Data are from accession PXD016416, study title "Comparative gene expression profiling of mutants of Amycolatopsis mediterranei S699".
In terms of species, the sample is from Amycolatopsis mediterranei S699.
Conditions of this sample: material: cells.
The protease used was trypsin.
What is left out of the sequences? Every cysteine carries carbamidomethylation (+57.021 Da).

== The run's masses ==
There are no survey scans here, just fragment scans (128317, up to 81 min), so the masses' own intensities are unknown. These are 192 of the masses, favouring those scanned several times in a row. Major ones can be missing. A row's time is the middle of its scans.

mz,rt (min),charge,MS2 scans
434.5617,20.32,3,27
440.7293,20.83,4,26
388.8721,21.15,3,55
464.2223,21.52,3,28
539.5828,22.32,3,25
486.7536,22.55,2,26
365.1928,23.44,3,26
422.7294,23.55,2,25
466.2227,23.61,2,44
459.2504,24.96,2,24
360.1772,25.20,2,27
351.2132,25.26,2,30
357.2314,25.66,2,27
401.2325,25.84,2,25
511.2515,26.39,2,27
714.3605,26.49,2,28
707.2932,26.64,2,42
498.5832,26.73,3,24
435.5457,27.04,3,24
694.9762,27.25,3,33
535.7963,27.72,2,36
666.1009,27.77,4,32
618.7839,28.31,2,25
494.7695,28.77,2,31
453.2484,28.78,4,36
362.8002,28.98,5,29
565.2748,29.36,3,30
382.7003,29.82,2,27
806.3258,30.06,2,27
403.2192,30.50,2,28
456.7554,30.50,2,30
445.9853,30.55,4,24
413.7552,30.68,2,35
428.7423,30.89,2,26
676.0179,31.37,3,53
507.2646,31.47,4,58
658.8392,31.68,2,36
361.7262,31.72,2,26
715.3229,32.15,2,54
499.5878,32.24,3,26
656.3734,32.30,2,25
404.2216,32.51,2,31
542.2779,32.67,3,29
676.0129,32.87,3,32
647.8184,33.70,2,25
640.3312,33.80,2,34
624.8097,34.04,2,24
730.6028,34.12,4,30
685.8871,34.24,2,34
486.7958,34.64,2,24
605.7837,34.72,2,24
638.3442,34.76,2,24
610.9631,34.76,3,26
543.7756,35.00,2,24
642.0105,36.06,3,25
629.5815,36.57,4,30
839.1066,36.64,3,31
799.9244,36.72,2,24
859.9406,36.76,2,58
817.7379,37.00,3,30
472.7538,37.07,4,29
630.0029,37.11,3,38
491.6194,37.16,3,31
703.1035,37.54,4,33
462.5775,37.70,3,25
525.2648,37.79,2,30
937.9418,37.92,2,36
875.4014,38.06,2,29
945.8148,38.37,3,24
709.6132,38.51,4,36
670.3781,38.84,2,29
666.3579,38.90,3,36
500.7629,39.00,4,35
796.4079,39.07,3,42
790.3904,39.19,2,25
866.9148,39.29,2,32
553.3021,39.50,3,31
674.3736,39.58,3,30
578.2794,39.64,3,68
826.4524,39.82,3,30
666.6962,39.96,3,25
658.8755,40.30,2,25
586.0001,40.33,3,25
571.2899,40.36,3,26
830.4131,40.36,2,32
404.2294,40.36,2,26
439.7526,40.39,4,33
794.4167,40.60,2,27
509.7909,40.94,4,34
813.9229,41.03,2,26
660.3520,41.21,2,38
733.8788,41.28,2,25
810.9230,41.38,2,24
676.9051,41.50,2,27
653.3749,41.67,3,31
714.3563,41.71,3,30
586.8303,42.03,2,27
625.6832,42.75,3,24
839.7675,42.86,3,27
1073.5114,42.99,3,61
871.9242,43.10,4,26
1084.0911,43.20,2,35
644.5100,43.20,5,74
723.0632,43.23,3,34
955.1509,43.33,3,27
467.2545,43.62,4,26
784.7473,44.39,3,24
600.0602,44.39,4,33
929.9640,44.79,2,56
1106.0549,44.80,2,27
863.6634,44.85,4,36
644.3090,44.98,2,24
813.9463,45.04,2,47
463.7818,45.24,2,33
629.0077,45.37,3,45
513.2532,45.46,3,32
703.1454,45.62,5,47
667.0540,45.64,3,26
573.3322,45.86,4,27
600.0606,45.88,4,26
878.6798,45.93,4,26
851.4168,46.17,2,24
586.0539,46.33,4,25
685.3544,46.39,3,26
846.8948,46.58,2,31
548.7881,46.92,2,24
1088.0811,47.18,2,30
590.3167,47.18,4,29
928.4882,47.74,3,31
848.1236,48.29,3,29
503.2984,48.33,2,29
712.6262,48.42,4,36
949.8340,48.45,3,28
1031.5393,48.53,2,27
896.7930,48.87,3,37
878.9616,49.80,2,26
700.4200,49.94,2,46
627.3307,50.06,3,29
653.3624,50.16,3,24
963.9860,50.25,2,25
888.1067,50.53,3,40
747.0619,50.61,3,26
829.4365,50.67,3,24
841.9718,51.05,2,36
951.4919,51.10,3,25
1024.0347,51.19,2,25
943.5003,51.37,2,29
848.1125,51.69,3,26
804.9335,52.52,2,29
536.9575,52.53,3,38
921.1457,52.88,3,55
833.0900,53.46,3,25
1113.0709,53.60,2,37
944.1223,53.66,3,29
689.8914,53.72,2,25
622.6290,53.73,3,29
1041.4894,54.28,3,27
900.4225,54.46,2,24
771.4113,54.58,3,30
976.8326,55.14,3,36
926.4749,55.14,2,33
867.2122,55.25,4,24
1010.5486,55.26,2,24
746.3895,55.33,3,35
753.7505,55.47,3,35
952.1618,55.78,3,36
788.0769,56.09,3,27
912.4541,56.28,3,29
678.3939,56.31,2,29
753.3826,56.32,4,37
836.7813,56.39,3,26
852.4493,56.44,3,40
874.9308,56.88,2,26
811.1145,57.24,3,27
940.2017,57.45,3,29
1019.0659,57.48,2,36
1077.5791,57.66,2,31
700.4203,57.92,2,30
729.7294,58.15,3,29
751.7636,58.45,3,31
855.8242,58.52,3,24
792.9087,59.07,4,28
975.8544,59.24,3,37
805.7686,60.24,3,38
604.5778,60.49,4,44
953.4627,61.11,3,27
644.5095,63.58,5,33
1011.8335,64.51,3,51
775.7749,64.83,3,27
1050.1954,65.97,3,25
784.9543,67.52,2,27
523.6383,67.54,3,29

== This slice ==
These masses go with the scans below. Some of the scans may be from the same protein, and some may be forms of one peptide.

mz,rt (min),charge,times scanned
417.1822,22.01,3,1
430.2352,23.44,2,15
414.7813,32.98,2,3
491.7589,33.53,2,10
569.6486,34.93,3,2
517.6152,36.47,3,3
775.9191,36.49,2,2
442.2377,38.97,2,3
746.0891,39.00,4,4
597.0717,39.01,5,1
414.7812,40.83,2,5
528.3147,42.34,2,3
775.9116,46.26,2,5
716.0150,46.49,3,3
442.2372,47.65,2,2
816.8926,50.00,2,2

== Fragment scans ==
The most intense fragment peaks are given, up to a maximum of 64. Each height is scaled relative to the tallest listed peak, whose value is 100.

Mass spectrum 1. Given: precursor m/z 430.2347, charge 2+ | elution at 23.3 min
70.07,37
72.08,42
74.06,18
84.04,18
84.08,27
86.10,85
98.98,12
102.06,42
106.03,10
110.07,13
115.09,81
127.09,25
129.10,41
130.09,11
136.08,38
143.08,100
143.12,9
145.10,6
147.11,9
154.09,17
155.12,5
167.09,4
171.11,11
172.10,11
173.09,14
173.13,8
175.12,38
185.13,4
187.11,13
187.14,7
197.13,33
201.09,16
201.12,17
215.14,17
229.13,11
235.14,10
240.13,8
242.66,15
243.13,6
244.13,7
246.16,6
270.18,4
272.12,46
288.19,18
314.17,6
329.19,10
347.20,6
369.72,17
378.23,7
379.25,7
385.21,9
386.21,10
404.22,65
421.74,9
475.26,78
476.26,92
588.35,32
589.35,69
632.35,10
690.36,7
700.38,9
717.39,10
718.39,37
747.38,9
Matches: {"AAELAGTAR": "99%"}
From: LmbE family protein (RAM_35985, A0A9R0P3Q7)
Marked peaks: 175.12 y1, 246.16 y2, 347.20 y3, 404.22 y4, 475.26 y5, 588.35 y6, 717.39 y7, 143.08 b2, 272.12 b3, 385.21 b4, 229.13 y2-NH3, 329.19 y3-H2O, 386.21 y4-H2O, 115.09 a2, 244.13 a3, 145.10 TA-CO internal, 173.09 TA internal, 185.13 LA internal, 201.09 AE internal, 215.14 EL-CO internal, 243.13 EL internal, 314.17 AEL internal, 74.06 immonium T, 84.04 immonium E-H2O, 86.10 immonium L/I, 102.06 immonium E

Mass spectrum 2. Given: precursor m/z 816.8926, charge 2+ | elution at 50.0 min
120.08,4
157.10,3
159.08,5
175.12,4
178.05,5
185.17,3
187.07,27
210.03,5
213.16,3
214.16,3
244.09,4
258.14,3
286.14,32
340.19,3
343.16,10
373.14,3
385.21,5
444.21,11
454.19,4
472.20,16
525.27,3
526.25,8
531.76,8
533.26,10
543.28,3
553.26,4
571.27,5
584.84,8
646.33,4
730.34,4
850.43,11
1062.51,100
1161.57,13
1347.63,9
Matches: {"GEVGEVPDGFLAEGEK": "99%"}
From: LmbE family protein (RAM_35985, A0A9R0P3Q7)
Marked peaks: 533.26 y5, 646.33 y6, 850.43 y8, 1062.51 y10, 531.76 y10^2+, 1161.57 y11, 1347.63 y13, 187.07 b2, 286.14 b3, 343.16 b4, 472.20 b5, 571.27 b6, 444.21 y4-H2O, 454.19 b5-H2O, 553.26 b6-H2O, 159.08 a2, 258.14 a3, 543.28 a6, 157.10 VG internal, 385.21 VGEV internal, 120.08 immonium F

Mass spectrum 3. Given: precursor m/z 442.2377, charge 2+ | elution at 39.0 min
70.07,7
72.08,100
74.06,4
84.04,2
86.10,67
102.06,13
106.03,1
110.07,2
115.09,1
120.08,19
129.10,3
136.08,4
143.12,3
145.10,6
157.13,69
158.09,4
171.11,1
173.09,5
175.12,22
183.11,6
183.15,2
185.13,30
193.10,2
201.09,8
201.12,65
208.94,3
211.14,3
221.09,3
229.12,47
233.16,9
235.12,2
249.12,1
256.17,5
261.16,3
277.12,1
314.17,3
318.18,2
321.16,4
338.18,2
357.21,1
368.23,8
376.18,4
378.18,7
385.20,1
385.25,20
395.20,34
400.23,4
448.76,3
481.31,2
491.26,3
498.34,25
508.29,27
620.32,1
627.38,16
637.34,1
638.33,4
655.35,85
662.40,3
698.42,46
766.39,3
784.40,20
Matches: {"VEFLGYR": "99%"}
From: LmbE family protein (RAM_35985, A0A9R0P3Q7)
Marked peaks: 175.12 y1, 338.18 y2, 395.20 y3, 508.29 y4, 655.35 y5, 784.40 y6, 229.12 b2, 376.18 b3, 158.09 y1-NH3, 321.16 y2-NH3, 378.18 y3-NH3, 491.26 y4-NH3, 638.33 y5-NH3, 766.39 y6-H2O, 201.12 a2, 143.12 LG-CO internal, 171.11 LG internal, 193.10 GY-CO internal, 221.09 GY internal, 233.16 FL-CO internal, 249.12 EF-CO internal, 261.16 FL internal, 277.12 EF internal, 318.18 FLG internal, 72.08 immonium V, 84.04 immonium E-H2O, 86.10 immonium L/I, 102.06 immonium E, 120.08 immonium F, 136.08 immonium Y
Probably mixed in: ALAELPIR [z=2] - 185.13 b2, 256.17 b3, 385.25 y3, 498.34 y4, 627.38 y5, 698.42 y6

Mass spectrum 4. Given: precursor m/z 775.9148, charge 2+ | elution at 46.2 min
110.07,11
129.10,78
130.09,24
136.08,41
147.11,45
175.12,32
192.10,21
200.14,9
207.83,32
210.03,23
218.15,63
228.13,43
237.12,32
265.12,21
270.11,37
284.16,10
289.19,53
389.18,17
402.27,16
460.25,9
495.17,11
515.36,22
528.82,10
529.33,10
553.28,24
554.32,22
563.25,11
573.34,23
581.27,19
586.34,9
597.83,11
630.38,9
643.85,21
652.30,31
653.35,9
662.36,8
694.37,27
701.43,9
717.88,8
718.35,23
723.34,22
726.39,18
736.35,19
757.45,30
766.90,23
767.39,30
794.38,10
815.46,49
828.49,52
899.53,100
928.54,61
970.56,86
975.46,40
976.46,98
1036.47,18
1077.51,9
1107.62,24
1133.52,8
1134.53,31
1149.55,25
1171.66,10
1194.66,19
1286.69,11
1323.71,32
Matches: {"VQESHAAAAILGVER": "99%"}
From: LmbE family protein (RAM_35985, A0A9R0P3Q7)
Marked peaks: 175.12 y1, 460.25 y4, 573.34 y5, 757.45 y7, 828.49 y8, 899.53 y9, 970.56 y10, 1107.62 y11, 554.32 y11^2+, 1194.66 y12, 597.83 y12^2+, 1323.71 y13, 662.36 y13^2+, 726.39 y14^2+, 228.13 b2, 581.27 b5, 652.30 b6, 723.34 b7, 794.38 b8, 653.35 y13-H2O^2+, 717.88 y14-NH3^2+, 563.25 b5-H2O, 389.18 b8-NH3^2+, 200.14 a2, 553.28 a5, 766.90 p-H2O^2+, 767.39 p-NH3^2+, 110.07 immonium H
Probably mixed in: YTDDKLNADLLAAK [z=2] - 147.11 y1, 218.15 y2, 265.12 b2, 289.19 y3, 495.17 b4, 515.36 y5, 630.38 y6, 736.35 b6, 815.46 y8, 928.54 y9, 1286.69 y12

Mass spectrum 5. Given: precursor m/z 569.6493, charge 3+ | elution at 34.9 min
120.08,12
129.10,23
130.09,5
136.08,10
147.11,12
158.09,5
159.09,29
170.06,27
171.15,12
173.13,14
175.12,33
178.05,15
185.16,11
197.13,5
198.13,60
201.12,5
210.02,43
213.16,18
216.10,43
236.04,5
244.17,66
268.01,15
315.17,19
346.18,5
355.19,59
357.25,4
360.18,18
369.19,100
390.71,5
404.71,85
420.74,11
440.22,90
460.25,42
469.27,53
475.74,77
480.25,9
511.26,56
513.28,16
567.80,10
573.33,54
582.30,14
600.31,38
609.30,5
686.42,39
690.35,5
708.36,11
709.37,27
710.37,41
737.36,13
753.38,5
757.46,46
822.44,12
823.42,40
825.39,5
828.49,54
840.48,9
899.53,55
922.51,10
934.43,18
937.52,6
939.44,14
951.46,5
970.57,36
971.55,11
Compared with scan 4, this peptide measures about 156.11 Da heavier. Shared peaks include scan 4's y1, y4, y5, y7, y8, y9 and y10.
Matches: {"RVQESHAAAAILGVER": "99%"}
From: LmbE family protein (RAM_35985, A0A9R0P3Q7)
Marked peaks: 175.12 y1, 460.25 y4, 573.33 y5, 686.42 y6, 757.46 y7, 828.49 y8, 899.53 y9, 970.57 y10, 513.28 b4, 600.31 b5, 369.19 b6^2+, 404.71 b7^2+, 440.22 b8^2+, 475.74 b9^2+, 511.26 b10^2+, 567.80 b11^2+, 158.09 y1-NH3, 120.08 b2-NH3^2+, 582.30 b5-H2O, 360.18 b6-H2O^2+

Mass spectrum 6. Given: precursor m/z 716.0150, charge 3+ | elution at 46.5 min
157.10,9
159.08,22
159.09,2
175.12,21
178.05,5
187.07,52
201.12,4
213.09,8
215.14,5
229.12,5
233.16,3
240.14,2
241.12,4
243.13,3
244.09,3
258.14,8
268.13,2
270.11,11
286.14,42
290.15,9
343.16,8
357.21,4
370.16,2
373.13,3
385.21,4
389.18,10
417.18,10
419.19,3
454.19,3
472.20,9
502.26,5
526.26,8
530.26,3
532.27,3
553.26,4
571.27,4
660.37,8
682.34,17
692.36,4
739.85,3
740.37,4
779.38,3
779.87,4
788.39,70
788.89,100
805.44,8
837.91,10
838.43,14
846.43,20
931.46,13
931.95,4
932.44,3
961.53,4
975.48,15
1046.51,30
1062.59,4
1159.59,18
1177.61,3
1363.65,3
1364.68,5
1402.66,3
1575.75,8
Relative to scan 2, the neutral mass is about 513.25 Da heavier. The peaks in common include that scan's b2, b3, b4, b5 and b6. Shifted by that mass, divided by the ion's charge: scan 2's y5 to 1046.51 (y9 here), y6 to 1159.59 (y10 here), y10 to 1575.75 (y14 here), y10^2+ to 788.39 (y14^2+ here).
Matches: {"GEVGEVPDGFLAEGEKLEDR": "99%"}
From: LmbE family protein (RAM_35985, A0A9R0P3Q7)
Marked peaks: 175.12 y1, 290.15 y2, 419.19 y3, 532.27 y4, 660.37 y5, 846.43 y7, 975.48 y8, 1046.51 y9, 1159.59 y10, 682.34 y12^2+, 739.85 y13^2+, 1575.75 y14, 788.39 y14^2+, 837.91 y15^2+, 187.07 b2, 286.14 b3, 343.16 b4, 472.20 b5, 571.27 b6, 779.38 y14-H2O^2+, 779.87 y14-NH3^2+, 268.13 b3-H2O, 454.19 b5-H2O, 553.26 b6-H2O, 159.08 a2, 258.14 a3, 157.10 VG internal, 201.12 EV-CO internal, 213.09 PD internal, 215.14 LE-CO internal, 229.12 EV internal, 243.13 LE internal, 270.11 PDG internal, 385.21 VGEV internal, 417.18 PDGF internal, 530.26 PDGFL internal, 788.89 y14^2+ iso1

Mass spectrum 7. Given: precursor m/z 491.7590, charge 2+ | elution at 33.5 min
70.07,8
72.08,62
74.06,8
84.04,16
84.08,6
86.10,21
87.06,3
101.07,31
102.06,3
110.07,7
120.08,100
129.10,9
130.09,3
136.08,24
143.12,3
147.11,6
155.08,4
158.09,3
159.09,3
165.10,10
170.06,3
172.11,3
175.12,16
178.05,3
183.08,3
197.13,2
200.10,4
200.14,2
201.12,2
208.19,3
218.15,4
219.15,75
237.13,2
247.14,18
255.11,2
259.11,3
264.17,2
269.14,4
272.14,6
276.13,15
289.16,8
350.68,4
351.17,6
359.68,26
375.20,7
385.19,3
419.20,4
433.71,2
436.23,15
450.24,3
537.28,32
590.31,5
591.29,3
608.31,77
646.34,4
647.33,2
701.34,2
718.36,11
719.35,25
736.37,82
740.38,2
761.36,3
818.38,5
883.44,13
Matches: {"VFQATFNR": "99%"}
From: LmbE family protein (RAM_35985, A0A9R0P3Q7)
Marked peaks: 175.12 y1, 289.16 y2, 436.23 y3, 537.28 y4, 269.14 y4^2+, 608.31 y5, 736.37 y6, 883.44 y7, 247.14 b2, 375.20 b3, 158.09 y1-NH3, 272.14 y2-NH3, 419.20 y3-NH3, 590.31 y5-H2O, 591.29 y5-NH3, 718.36 y6-H2O, 719.35 y6-NH3, 359.68 y6-H2O^2+, 433.71 y7-NH3^2+, 219.15 a2, 172.11 QA-CO internal, 200.10 QA internal, 276.13 FQ internal, 72.08 immonium V, 74.06 immonium T, 84.04 immonium Q-NH3, 87.06 immonium N, 101.07 immonium Q, 120.08 immonium F

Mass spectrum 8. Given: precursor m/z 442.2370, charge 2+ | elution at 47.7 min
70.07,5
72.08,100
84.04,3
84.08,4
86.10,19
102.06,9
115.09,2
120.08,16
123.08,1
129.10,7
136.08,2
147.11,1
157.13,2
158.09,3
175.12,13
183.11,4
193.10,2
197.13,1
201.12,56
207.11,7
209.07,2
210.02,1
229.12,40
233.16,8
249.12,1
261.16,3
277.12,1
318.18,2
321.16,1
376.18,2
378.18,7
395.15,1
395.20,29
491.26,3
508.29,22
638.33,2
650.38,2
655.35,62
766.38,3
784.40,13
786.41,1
Same precursor as scan 3, but 9 min later. The peaks in common include scan 3's b2, b3, y1, y3, y4, y5 and y6.
Matches: {"VEFLGYR": "99%"}
From: LmbE family protein (RAM_35985, A0A9R0P3Q7)
Marked peaks: 175.12 y1, 395.20 y3, 508.29 y4, 655.35 y5, 784.40 y6, 229.12 b2, 376.18 b3, 158.09 y1-NH3, 321.16 y2-NH3, 378.18 y3-NH3, 491.26 y4-NH3, 638.33 y5-NH3, 766.38 y6-H2O, 201.12 a2, 233.16 FL-CO internal, 249.12 EF-CO internal, 261.16 FL internal, 277.12 EF internal, 318.18 FLG internal, 72.08 immonium V, 84.04 immonium E-H2O, 86.10 immonium L/I, 102.06 immonium E, 120.08 immonium F, 136.08 immonium Y

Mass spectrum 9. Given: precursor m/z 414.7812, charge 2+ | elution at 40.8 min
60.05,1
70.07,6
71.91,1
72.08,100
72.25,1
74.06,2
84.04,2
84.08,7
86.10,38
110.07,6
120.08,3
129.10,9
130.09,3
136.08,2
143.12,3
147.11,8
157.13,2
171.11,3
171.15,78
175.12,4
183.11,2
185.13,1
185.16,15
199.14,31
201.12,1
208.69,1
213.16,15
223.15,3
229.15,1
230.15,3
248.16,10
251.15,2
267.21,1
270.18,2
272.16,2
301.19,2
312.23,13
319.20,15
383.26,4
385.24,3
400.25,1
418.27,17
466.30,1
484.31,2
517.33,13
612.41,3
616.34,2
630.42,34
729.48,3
Matches: {"VVLVVATK": "99%"}
From: LmbE family protein (RAM_35985, A0A9R0P3Q7)
Marked peaks: 147.11 y1, 248.16 y2, 319.20 y3, 418.27 y4, 517.33 y5, 630.42 y6, 729.48 y7, 199.14 b2, 312.23 b3, 129.10 y1-H2O, 130.09 y1-NH3, 230.15 y2-H2O, 301.19 y3-H2O, 400.25 y4-H2O, 201.12 y4-NH3^2+, 612.41 y6-H2O, 171.15 a2, 185.16 VL-CO internal, 213.16 VL internal, 270.18 VVA internal, 272.16 VAT internal, 383.26 LVVA internal, 72.08 immonium V, 74.06 immonium T, 84.08 immonium K-NH3, 86.10 immonium L/I

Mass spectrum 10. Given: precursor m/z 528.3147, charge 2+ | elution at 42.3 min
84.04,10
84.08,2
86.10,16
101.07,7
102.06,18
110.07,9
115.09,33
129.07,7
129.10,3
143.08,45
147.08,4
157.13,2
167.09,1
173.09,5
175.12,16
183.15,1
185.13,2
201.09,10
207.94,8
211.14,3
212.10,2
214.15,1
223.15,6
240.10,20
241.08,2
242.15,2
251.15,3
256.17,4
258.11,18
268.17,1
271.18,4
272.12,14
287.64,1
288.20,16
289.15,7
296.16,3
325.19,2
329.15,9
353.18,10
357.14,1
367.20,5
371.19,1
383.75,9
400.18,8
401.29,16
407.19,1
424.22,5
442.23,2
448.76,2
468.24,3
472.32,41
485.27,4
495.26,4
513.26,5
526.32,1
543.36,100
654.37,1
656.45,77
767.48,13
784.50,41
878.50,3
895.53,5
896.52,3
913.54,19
Matches: {"AAEQLAAILR": "99%"}
From: LmbE family protein (RAM_35985, A0A9R0P3Q7)
Marked peaks: 175.12 y1, 288.20 y2, 401.29 y3, 472.32 y4, 543.36 y5, 656.45 y6, 784.50 y7, 913.54 y8, 143.08 b2, 272.12 b3, 400.18 b4, 513.26 b5, 271.18 y2-NH3, 767.48 y7-NH3, 895.53 y8-H2O, 896.52 y8-NH3, 448.76 y8-NH3^2+, 495.26 b5-H2O, 115.09 a2, 485.27 a5, 157.13 LA-CO internal, 173.09 AE-CO internal, 185.13 LA internal, 201.09 AE internal, 214.15 QL-CO internal, 240.10 EQ-H2O internal, 242.15 QL internal, 256.17 LAA internal, 258.11 EQ internal, 329.15 AEQ internal, 353.18 EQL-H2O internal, 371.19 EQL internal, 442.23 AEQL internal, 84.04 immonium E-H2O, 86.10 immonium L/I, 101.07 immonium Q, 102.06 immonium E

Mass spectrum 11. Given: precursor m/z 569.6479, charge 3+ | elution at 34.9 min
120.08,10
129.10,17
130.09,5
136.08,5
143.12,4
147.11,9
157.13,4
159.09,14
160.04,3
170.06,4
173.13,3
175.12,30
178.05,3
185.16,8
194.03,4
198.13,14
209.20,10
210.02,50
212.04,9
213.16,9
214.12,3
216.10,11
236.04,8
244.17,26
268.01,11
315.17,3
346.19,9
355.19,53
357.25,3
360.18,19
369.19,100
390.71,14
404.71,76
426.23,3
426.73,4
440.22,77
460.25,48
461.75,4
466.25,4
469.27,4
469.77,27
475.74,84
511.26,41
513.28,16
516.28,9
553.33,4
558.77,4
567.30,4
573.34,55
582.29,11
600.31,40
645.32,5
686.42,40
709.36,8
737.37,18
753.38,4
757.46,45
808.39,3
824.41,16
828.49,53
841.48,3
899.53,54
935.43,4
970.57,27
Same precursor as scan 5 and at about the same time. Recurring here: scan 5's y1, y4, y5, y6, y7, y8, y9 and y10.
Matches: {"RVQESHAAAAILGVER": "99%"}
From: LmbE family protein (RAM_35985, A0A9R0P3Q7)
Marked peaks: 175.12 y1, 460.25 y4, 573.34 y5, 686.42 y6, 757.46 y7, 828.49 y8, 899.53 y9, 970.57 y10, 513.28 b4, 600.31 b5, 737.37 b6, 369.19 b6^2+, 404.71 b7^2+, 440.22 b8^2+, 475.74 b9^2+, 511.26 b10^2+, 120.08 b2-NH3^2+, 582.29 b5-H2O, 360.18 b6-H2O^2+, 214.12 AAA internal

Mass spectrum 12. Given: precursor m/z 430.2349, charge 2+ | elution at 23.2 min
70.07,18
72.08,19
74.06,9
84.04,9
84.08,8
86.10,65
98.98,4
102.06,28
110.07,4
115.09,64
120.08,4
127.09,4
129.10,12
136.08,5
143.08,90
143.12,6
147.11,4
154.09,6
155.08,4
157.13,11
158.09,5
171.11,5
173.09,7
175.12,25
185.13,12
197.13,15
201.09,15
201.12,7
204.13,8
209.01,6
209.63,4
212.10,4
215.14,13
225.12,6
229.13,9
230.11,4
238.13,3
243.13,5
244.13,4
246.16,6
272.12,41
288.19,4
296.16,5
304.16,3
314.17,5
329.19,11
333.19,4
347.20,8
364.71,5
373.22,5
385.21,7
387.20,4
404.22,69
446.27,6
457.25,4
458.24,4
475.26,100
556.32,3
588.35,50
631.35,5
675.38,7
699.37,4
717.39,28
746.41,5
The same precursor as scan 1 and at about the same time. Recurring here: that scan's b4, y1, y2, y3, y4, y5, y6 and y7.
Matches: {"AAELAGTAR": "99%"}
From: LmbE family protein (RAM_35985, A0A9R0P3Q7)
Marked peaks: 175.12 y1, 246.16 y2, 347.20 y3, 404.22 y4, 475.26 y5, 238.13 y5^2+, 588.35 y6, 717.39 y7, 143.08 b2, 272.12 b3, 385.21 b4, 158.09 y1-NH3, 229.13 y2-NH3, 329.19 y3-H2O, 387.20 y4-NH3, 457.25 y5-H2O, 458.24 y5-NH3, 699.37 y7-H2O, 115.09 a2, 244.13 a3, 155.08 TA-H2O internal, 157.13 LA-CO internal, 173.09 TA internal, 185.13 LA internal, 201.09 AE internal, 212.10 AGT-H2O internal, 215.14 EL-CO internal, 225.12 EL-H2O internal, 230.11 AGT internal, 243.13 EL internal, 296.16 AEL-H2O internal, 314.17 AEL internal, 74.06 immonium T, 84.04 immonium E-H2O, 86.10 immonium L/I, 102.06 immonium E

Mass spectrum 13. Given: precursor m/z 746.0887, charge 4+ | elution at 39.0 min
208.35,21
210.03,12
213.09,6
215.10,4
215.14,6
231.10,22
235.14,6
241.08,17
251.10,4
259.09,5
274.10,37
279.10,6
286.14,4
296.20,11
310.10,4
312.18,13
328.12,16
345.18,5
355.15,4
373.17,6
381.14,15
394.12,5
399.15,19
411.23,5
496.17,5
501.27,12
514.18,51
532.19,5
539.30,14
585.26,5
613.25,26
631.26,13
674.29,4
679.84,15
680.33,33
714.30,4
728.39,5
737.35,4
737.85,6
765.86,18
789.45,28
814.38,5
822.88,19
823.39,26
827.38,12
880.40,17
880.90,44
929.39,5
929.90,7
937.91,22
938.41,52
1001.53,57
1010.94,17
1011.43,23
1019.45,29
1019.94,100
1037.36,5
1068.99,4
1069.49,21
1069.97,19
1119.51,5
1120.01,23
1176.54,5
Matches: {"EESADVLTVYDDNGDYGHPDHIQVHR": "99%"}
From: LmbE family protein (RAM_35985, A0A9R0P3Q7)
Marked peaks: 312.18 y2, 539.30 y4, 789.45 y6, 1001.53 y8, 501.27 y8^2+, 679.84 y11^2+, 737.35 y12^2+, 765.86 y13^2+, 822.88 y14^2+, 880.40 y15^2+, 937.91 y16^2+, 1019.45 y17^2+, 1068.99 y18^2+, 1119.51 y19^2+, 259.09 b2, 532.19 b5, 631.26 b6, 814.38 y14-NH3^2+, 929.39 y16-NH3^2+, 1010.94 y17-NH3^2+, 241.08 b2-H2O, 328.12 b3-H2O, 399.15 b4-H2O, 514.18 b5-H2O, 613.25 b6-H2O, 827.38 b8-H2O, 231.10 a2, 213.09 PD internal, 215.10 DV internal, 215.14 LT internal, 251.10 YD-CO internal, 274.10 SAD internal, 279.10 YD internal, 286.14 ADV internal, 373.17 SADV internal, 394.12 YDD internal, 823.39 y14^2+ iso1, 929.90 y16-NH3^2+ iso1

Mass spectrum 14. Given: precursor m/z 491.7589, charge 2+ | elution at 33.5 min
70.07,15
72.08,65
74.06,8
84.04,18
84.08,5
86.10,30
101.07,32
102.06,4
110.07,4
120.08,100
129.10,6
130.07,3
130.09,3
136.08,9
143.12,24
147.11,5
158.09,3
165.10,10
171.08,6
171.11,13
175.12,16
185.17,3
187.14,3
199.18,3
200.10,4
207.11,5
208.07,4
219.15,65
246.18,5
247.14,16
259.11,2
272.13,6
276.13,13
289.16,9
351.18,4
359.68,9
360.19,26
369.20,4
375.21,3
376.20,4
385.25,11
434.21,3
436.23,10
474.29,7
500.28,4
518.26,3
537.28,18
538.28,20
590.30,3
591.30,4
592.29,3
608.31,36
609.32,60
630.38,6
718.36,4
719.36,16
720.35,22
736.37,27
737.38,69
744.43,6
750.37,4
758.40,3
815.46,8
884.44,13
Same precursor as scan 7 and at about the same time. The peaks in common include scan 7's b2, y1, y2, y3, y4, y5 and y6.
Matches: {"VFQATFNR": "99%"}
From: LmbE family protein (RAM_35985, A0A9R0P3Q7)
Marked peaks: 175.12 y1, 289.16 y2, 436.23 y3, 537.28 y4, 608.31 y5, 736.37 y6, 247.14 b2, 158.09 y1-NH3, 272.13 y2-NH3, 590.30 y5-H2O, 718.36 y6-H2O, 359.68 y6-H2O^2+, 219.15 a2, 200.10 QA internal, 276.13 FQ internal, 72.08 immonium V, 74.06 immonium T, 84.04 immonium Q-NH3, 101.07 immonium Q, 120.08 immonium F

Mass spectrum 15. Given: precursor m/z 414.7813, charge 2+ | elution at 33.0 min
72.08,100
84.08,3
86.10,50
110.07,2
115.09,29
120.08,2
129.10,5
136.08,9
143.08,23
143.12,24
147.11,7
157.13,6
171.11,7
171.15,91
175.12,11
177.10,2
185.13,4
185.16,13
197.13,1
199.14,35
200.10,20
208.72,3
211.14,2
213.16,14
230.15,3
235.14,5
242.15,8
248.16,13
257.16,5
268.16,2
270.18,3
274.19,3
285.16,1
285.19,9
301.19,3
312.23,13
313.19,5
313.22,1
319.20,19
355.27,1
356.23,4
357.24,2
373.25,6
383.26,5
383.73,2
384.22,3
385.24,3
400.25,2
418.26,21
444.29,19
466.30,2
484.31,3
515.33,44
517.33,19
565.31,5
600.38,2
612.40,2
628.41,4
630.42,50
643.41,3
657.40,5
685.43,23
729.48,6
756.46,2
Same precursor as scan 9, but 8 min earlier. Recurring here: scan 9's b3, y1, y2, y3, y4, y5, y6 and y7.
Matches: {"VVLVVATK": "99%"}
From: LmbE family protein (RAM_35985, A0A9R0P3Q7)
Marked peaks: 147.11 y1, 248.16 y2, 319.20 y3, 418.26 y4, 517.33 y5, 630.42 y6, 729.48 y7, 199.14 b2, 312.23 b3, 129.10 y1-H2O, 230.15 y2-H2O, 301.19 y3-H2O, 400.25 y4-H2O, 612.40 y6-H2O, 171.15 a2, 143.12 VA-CO internal, 171.11 VA internal, 185.16 VL-CO internal, 213.16 VL internal, 270.18 VVA internal, 383.26 LVVA internal, 72.08 immonium V, 84.08 immonium K-NH3, 86.10 immonium L/I
Probably mixed in: AAGLAAVVR [z=2] - 143.08 b2, 175.12 y1, 200.10 b3, 274.19 y2, 313.19 b4, 373.25 y3, 384.22 b5, 444.29 y4, 515.33 y5, 628.41 y6, 685.43 y7

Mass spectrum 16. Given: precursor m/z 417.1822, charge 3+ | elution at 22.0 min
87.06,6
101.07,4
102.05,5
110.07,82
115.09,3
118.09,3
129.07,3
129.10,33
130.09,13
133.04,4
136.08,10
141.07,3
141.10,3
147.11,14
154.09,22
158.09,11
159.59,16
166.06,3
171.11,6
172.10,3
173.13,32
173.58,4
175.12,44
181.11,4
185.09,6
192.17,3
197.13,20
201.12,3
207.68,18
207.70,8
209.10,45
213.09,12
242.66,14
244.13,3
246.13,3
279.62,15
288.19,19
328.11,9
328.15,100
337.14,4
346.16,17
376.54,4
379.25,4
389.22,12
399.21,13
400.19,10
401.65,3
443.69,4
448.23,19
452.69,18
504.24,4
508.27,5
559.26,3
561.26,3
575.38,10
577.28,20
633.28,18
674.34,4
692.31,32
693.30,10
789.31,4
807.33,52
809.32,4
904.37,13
Matches: {"HAHPDDECLR": "90%"}
From: LmbE family protein (RAM_35985, A0A9R0P3Q7)
Marked peaks: 175.12 y1, 448.23 y3, 577.28 y4, 692.31 y5, 807.33 y6, 904.37 y7, 452.69 y7^2+, 209.10 b2, 346.16 b3, 173.58 b3^2+, 279.62 b5^2+, 337.14 b6^2+, 401.65 b7^2+, 158.09 y1-NH3, 559.26 y4-H2O, 789.31 y6-H2O, 443.69 y7-H2O^2+, 328.15 b3-H2O, 181.11 a2, 185.09 PD-CO internal, 213.09 PD internal, 328.11 PDD internal, 102.05 immonium E, 110.07 immonium H, 133.04 immonium C(cam)

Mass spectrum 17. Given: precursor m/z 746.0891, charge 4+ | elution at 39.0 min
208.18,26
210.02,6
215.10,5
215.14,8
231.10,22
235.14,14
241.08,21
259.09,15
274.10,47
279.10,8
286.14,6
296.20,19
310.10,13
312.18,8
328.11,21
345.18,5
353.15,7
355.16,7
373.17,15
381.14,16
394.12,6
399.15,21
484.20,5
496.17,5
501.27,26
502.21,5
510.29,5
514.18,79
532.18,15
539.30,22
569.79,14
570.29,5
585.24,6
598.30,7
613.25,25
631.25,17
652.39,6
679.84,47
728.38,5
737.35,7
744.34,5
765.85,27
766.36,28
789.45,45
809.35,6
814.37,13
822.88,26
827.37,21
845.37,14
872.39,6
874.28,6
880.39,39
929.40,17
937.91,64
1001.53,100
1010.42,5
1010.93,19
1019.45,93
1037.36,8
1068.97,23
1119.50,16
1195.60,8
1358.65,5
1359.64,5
Same precursor as scan 13 and at about the same time. Shared peaks include that scan's y11^2+, y12^2+, y14^2+, y15^2+, y16^2+, y17^2+, y18^2+ and y19^2+.
Matches: {"EESADVLTVYDDNGDYGHPDHIQVHR": "99%"}
From: LmbE family protein (RAM_35985, A0A9R0P3Q7)
Marked peaks: 312.18 y2, 539.30 y4, 652.39 y5, 789.45 y6, 1001.53 y8, 501.27 y8^2+, 569.79 y9^2+, 1195.60 y10, 598.30 y10^2+, 1358.65 y11, 679.84 y11^2+, 737.35 y12^2+, 822.88 y14^2+, 880.39 y15^2+, 937.91 y16^2+, 1019.45 y17^2+, 1068.97 y18^2+, 1119.50 y19^2+, 259.09 b2, 532.18 b5, 631.25 b6, 744.34 b7, 814.37 y14-NH3^2+, 929.40 y16-NH3^2+, 1010.93 y17-NH3^2+, 241.08 b2-H2O, 328.11 b3-H2O, 399.15 b4-H2O, 514.18 b5-H2O, 613.25 b6-H2O, 827.37 b8-H2O, 231.10 a2, 215.10 DV internal, 215.14 LT internal, 274.10 SAD internal, 279.10 YD internal, 286.14 ADV internal, 373.17 SADV internal, 394.12 YDD internal

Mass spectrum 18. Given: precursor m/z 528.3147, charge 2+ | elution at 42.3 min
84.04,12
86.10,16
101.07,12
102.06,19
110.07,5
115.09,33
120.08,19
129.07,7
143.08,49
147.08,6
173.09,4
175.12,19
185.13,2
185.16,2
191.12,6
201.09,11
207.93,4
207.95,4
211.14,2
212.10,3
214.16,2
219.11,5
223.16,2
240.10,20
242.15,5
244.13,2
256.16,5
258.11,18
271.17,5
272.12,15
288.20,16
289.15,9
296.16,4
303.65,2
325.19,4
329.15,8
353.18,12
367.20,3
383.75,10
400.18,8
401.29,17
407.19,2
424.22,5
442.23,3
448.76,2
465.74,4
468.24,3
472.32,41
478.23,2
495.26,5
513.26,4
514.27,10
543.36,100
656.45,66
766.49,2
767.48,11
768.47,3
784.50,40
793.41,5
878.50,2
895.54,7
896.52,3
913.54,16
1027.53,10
The same precursor as scan 10 and at about the same time. Recurring here: scan 10's y1, y2, y3, y4, y5, y6, y7 and y8.
Matches: {"AAEQLAAILR": "99%"}
From: LmbE family protein (RAM_35985, A0A9R0P3Q7)
Marked peaks: 175.12 y1, 288.20 y2, 401.29 y3, 472.32 y4, 543.36 y5, 656.45 y6, 784.50 y7, 913.54 y8, 143.08 b2, 272.12 b3, 400.18 b4, 513.26 b5, 271.17 y2-NH3, 767.48 y7-NH3, 895.54 y8-H2O, 896.52 y8-NH3, 448.76 y8-NH3^2+, 495.26 b5-H2O, 115.09 a2, 244.13 a3, 173.09 AE-CO internal, 185.13 LA internal, 201.09 AE internal, 214.16 QL-CO internal, 240.10 EQ-H2O internal, 242.15 QL internal, 256.16 LAA internal, 258.11 EQ internal, 329.15 AEQ internal, 442.23 AEQL internal, 84.04 immonium E-H2O, 86.10 immonium L/I, 101.07 immonium Q, 102.06 immonium E

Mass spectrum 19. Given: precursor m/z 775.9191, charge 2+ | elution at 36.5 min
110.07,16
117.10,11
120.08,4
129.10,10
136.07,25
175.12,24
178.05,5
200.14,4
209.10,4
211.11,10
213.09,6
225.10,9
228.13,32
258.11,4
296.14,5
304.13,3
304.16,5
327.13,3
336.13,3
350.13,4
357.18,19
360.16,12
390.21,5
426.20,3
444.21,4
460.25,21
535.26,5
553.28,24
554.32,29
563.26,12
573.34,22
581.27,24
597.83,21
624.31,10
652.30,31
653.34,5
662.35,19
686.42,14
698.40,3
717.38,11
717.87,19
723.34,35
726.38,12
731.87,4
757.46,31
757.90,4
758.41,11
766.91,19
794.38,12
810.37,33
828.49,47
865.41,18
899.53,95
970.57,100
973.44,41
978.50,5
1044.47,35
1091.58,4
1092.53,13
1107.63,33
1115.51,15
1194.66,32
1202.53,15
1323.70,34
Same precursor as scan 4, but 10 min earlier. The peaks in common include scan 4's y10, y11, y11^2+, y12, y12^2+, y13, y13^2+ and y14^2+.
Matches: {"VQESHAAAAILGVER": "99%"}
From: LmbE family protein (RAM_35985, A0A9R0P3Q7)
Marked peaks: 175.12 y1, 304.16 y2, 460.25 y4, 573.34 y5, 686.42 y6, 757.46 y7, 828.49 y8, 899.53 y9, 970.57 y10, 1107.63 y11, 554.32 y11^2+, 1194.66 y12, 597.83 y12^2+, 1323.70 y13, 662.35 y13^2+, 726.38 y14^2+, 228.13 b2, 357.18 b3, 444.21 b4, 581.27 b5, 652.30 b6, 723.34 b7, 794.38 b8, 865.41 b9, 978.50 b10, 1091.58 b11, 653.34 y13-H2O^2+, 717.38 y14-H2O^2+, 717.87 y14-NH3^2+, 211.11 b2-NH3, 426.20 b4-H2O, 563.26 b5-H2O, 200.14 a2, 553.28 a5, 624.31 a6, 766.91 p-H2O^2+, 209.10 HA internal, 225.10 SH internal, 258.11 QE internal, 296.14 SHA internal, 110.07 immonium H
Probably mixed in: GEYSAAYSGFEGSAR [z=2] - 350.13 b3, 390.21 y4, 810.37 y8, 973.44 y9, 1044.47 y10, 1115.51 y11

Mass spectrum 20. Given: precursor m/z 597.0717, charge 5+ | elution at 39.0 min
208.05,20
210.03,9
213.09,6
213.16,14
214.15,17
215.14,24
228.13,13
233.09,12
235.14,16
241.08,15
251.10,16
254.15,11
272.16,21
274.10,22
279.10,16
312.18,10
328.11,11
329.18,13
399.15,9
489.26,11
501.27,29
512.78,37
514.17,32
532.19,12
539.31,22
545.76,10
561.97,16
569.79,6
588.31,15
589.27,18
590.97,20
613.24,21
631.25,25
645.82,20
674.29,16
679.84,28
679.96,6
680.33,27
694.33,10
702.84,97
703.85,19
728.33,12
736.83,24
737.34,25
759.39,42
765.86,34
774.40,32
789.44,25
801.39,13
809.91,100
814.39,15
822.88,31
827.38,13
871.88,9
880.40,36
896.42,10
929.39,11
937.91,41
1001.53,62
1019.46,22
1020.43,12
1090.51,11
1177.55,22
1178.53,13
Same neutral mass as scan 13, in a different charge state and at about the same time. Shared peaks include scan 13's y8^2+, y11^2+, y12^2+, y13^2+, y14^2+, y15^2+, y16^2+ and y17^2+.
Matches: {"EESADVLTVYDDNGDYGHPDHIQVHR": "99%"}
From: LmbE family protein (RAM_35985, A0A9R0P3Q7)
Marked peaks: 312.18 y2, 539.31 y4, 789.44 y6, 1001.53 y8, 501.27 y8^2+, 569.79 y9^2+, 679.84 y11^2+, 737.34 y12^2+, 765.86 y13^2+, 822.88 y14^2+, 880.40 y15^2+, 937.91 y16^2+, 1019.46 y17^2+, 679.96 y17^3+, 532.19 b5, 631.25 b6, 814.39 y14-NH3^2+, 871.88 y15-NH3^2+, 929.39 y16-NH3^2+, 241.08 b2-H2O, 328.11 b3-H2O, 399.15 b4-H2O, 514.17 b5-H2O, 613.24 b6-H2O, 827.38 b8-H2O, 274.10 SAD internal

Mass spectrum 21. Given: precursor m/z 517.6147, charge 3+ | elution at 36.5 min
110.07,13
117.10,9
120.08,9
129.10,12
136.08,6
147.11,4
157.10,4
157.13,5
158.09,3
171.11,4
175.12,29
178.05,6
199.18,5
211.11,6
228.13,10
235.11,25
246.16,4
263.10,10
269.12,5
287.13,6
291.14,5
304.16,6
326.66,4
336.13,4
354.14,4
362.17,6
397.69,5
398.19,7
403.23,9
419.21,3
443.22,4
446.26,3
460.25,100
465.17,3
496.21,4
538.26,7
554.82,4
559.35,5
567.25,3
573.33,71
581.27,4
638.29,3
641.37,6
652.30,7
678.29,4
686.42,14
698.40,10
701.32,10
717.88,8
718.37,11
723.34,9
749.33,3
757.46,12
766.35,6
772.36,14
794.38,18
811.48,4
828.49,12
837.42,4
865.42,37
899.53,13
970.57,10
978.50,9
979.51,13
Same neutral mass as scan 19, at another charge and at about the same time. Shared peaks include scan 19's y2, y4, y5, y6, y7, y8, y9 and y10.
Matches: {"VQESHAAAAILGVER": "99%"}
From: LmbE family protein (RAM_35985, A0A9R0P3Q7)
Marked peaks: 175.12 y1, 304.16 y2, 403.23 y3, 460.25 y4, 573.33 y5, 686.42 y6, 757.46 y7, 828.49 y8, 899.53 y9, 970.57 y10, 228.13 b2, 581.27 b5, 291.14 b5^2+, 652.30 b6, 326.66 b6^2+, 723.34 b7, 362.17 b7^2+, 794.38 b8, 397.69 b8^2+, 865.42 b9, 978.50 b10, 158.09 y1-NH3, 287.13 y2-NH3, 443.22 y4-NH3, 717.88 y14-NH3^2+, 211.11 b2-NH3, 837.42 a9, 129.10 GV-CO internal, 157.10 GV internal, 171.11 LG internal, 336.13 ESH-H2O internal, 354.14 ESH internal, 110.07 immonium H, 718.37 y14-NH3^2+ iso1

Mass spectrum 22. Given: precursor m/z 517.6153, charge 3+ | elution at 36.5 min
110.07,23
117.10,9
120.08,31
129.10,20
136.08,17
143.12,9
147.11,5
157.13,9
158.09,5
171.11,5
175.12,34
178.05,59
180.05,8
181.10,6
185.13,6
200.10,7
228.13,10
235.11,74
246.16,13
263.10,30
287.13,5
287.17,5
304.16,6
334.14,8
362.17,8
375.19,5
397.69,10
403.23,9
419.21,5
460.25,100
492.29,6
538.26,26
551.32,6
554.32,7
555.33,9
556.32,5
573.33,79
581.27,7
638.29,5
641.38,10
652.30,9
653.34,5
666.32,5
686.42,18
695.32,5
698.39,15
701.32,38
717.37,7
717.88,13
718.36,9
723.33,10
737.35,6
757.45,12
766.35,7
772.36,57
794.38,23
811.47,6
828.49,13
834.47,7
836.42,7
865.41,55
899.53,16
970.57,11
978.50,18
Same neutral mass as scan 19, at another charge and at about the same time. The peaks in common include that scan's y4, y5, y6, y7, y8, y9, y10 and y11^2+.
Matches: {"VQESHAAAAILGVER": "99%"}
From: LmbE family protein (RAM_35985, A0A9R0P3Q7)
Marked peaks: 175.12 y1, 304.16 y2, 403.23 y3, 460.25 y4, 573.33 y5, 287.17 y5^2+, 686.42 y6, 757.45 y7, 828.49 y8, 899.53 y9, 970.57 y10, 554.32 y11^2+, 228.13 b2, 581.27 b5, 362.17 b7^2+, 794.38 b8, 397.69 b8^2+, 865.41 b9, 978.50 b10, 158.09 y1-NH3, 287.13 y2-NH3, 555.33 y5-H2O, 811.47 y8-NH3, 143.12 LG-CO internal, 157.13 AI-CO internal, 171.11 LG internal, 185.13 AI internal, 110.07 immonium H
Probably mixed in: DFAYYEAR [z=2] - 246.16 y2, 263.10 b2, 334.14 b3, 538.26 y4, 701.32 y5, 772.36 y6

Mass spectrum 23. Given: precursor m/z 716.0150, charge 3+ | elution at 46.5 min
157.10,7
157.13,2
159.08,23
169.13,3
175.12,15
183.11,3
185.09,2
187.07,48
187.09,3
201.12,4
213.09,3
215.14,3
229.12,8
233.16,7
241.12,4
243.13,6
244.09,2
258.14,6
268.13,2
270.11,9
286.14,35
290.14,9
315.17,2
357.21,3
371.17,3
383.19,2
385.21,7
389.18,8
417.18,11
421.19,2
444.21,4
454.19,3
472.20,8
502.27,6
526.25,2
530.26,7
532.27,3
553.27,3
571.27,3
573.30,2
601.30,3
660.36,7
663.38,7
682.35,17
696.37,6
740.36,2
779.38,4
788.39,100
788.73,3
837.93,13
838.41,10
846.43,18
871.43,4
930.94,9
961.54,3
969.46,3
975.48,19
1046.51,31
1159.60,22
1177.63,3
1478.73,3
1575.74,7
The same precursor as scan 6 and at about the same time. The peaks in common include that scan's y7, y8, y9, y10, y12^2+, y14, y14^2+ and y15^2+.
Matches: {"GEVGEVPDGFLAEGEKLEDR": "99%"}
From: LmbE family protein (RAM_35985, A0A9R0P3Q7)
Marked peaks: 175.12 y1, 290.14 y2, 532.27 y4, 660.36 y5, 846.43 y7, 975.48 y8, 1046.51 y9, 1159.60 y10, 682.35 y12^2+, 1478.73 y13, 1575.74 y14, 788.39 y14^2+, 837.93 y15^2+, 930.94 y17^2+, 187.07 b2, 286.14 b3, 472.20 b5, 571.27 b6, 779.38 y14-H2O^2+, 268.13 b3-H2O, 454.19 b5-H2O, 553.27 b6-H2O, 159.08 a2, 258.14 a3, 444.21 a5, 157.10 VG internal, 185.09 PD-CO internal, 201.12 EV-CO internal, 213.09 PD internal, 215.14 LE-CO internal, 229.12 EV internal, 243.13 LE internal, 270.11 PDG internal, 315.17 GEK internal, 383.19 GEVP internal, 385.21 VGEV internal, 417.18 PDGF internal, 530.26 PDGFL internal, 601.30 PDGFLA internal

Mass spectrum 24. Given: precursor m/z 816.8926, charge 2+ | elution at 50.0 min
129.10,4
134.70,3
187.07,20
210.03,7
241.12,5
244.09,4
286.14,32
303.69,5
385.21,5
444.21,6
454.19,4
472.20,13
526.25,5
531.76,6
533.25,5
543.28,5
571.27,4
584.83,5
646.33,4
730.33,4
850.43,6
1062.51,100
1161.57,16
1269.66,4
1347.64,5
Same precursor as scan 2 and at about the same time. The peaks in common include that scan's b6, y5, y6, y8, y10, y10^2+, y11 and y13.
Matches: {"GEVGEVPDGFLAEGEK": "90%"}
From: LmbE family protein (RAM_35985, A0A9R0P3Q7)
Marked peaks: 533.25 y5, 646.33 y6, 850.43 y8, 1062.51 y10, 531.76 y10^2+, 1161.57 y11, 1347.64 y13, 187.07 b2, 286.14 b3, 472.20 b5, 571.27 b6, 129.10 y1-H2O, 444.21 y4-H2O, 454.19 b5-H2O, 543.28 a6

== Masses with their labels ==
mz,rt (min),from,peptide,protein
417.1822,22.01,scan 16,HAHPDDECLR,LmbE family protein (A0A9R0P3Q7)
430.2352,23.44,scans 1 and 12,AAELAGTAR,LmbE family protein (A0A9R0P3Q7)
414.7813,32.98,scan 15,VVLVVATK,LmbE family protein (A0A9R0P3Q7)
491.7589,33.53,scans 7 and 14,VFQATFNR,LmbE family protein (A0A9R0P3Q7)
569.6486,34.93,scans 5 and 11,RVQESHAAAAILGVER,LmbE family protein (A0A9R0P3Q7)
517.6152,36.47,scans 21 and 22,VQESHAAAAILGVER,LmbE family protein (A0A9R0P3Q7)
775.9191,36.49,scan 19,VQESHAAAAILGVER,LmbE family protein (A0A9R0P3Q7)
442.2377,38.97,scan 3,VEFLGYR,LmbE family protein (A0A9R0P3Q7)
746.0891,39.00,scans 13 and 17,EESADVLTVYDDNGDYGHPDHIQVHR,LmbE family protein (A0A9R0P3Q7)
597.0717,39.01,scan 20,EESADVLTVYDDNGDYGHPDHIQVHR,LmbE family protein (A0A9R0P3Q7)
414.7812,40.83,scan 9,VVLVVATK,LmbE family protein (A0A9R0P3Q7)
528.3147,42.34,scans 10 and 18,AAEQLAAILR,LmbE family protein (A0A9R0P3Q7)
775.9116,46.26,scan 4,VQESHAAAAILGVER,LmbE family protein (A0A9R0P3Q7)
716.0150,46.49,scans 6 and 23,GEVGEVPDGFLAEGEKLEDR,LmbE family protein (A0A9R0P3Q7)
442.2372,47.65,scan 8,VEFLGYR,LmbE family protein (A0A9R0P3Q7)
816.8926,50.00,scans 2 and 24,GEVGEVPDGFLAEGEK,LmbE family protein (A0A9R0P3Q7)

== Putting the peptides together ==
- Scans 1, 2, 3, 4, 5, 6, 7, 8, 9, 10, 11, 12, 13, 14, 15, 16, 17, 18, 19, 20, 21, 22, 23 and 24: 11 peptides of LmbE family protein (RAM_35985, A0A9R0P3Q7). These scans cover residues 8-17, 32-82, 106-141 and 146-162 of its 264 residues.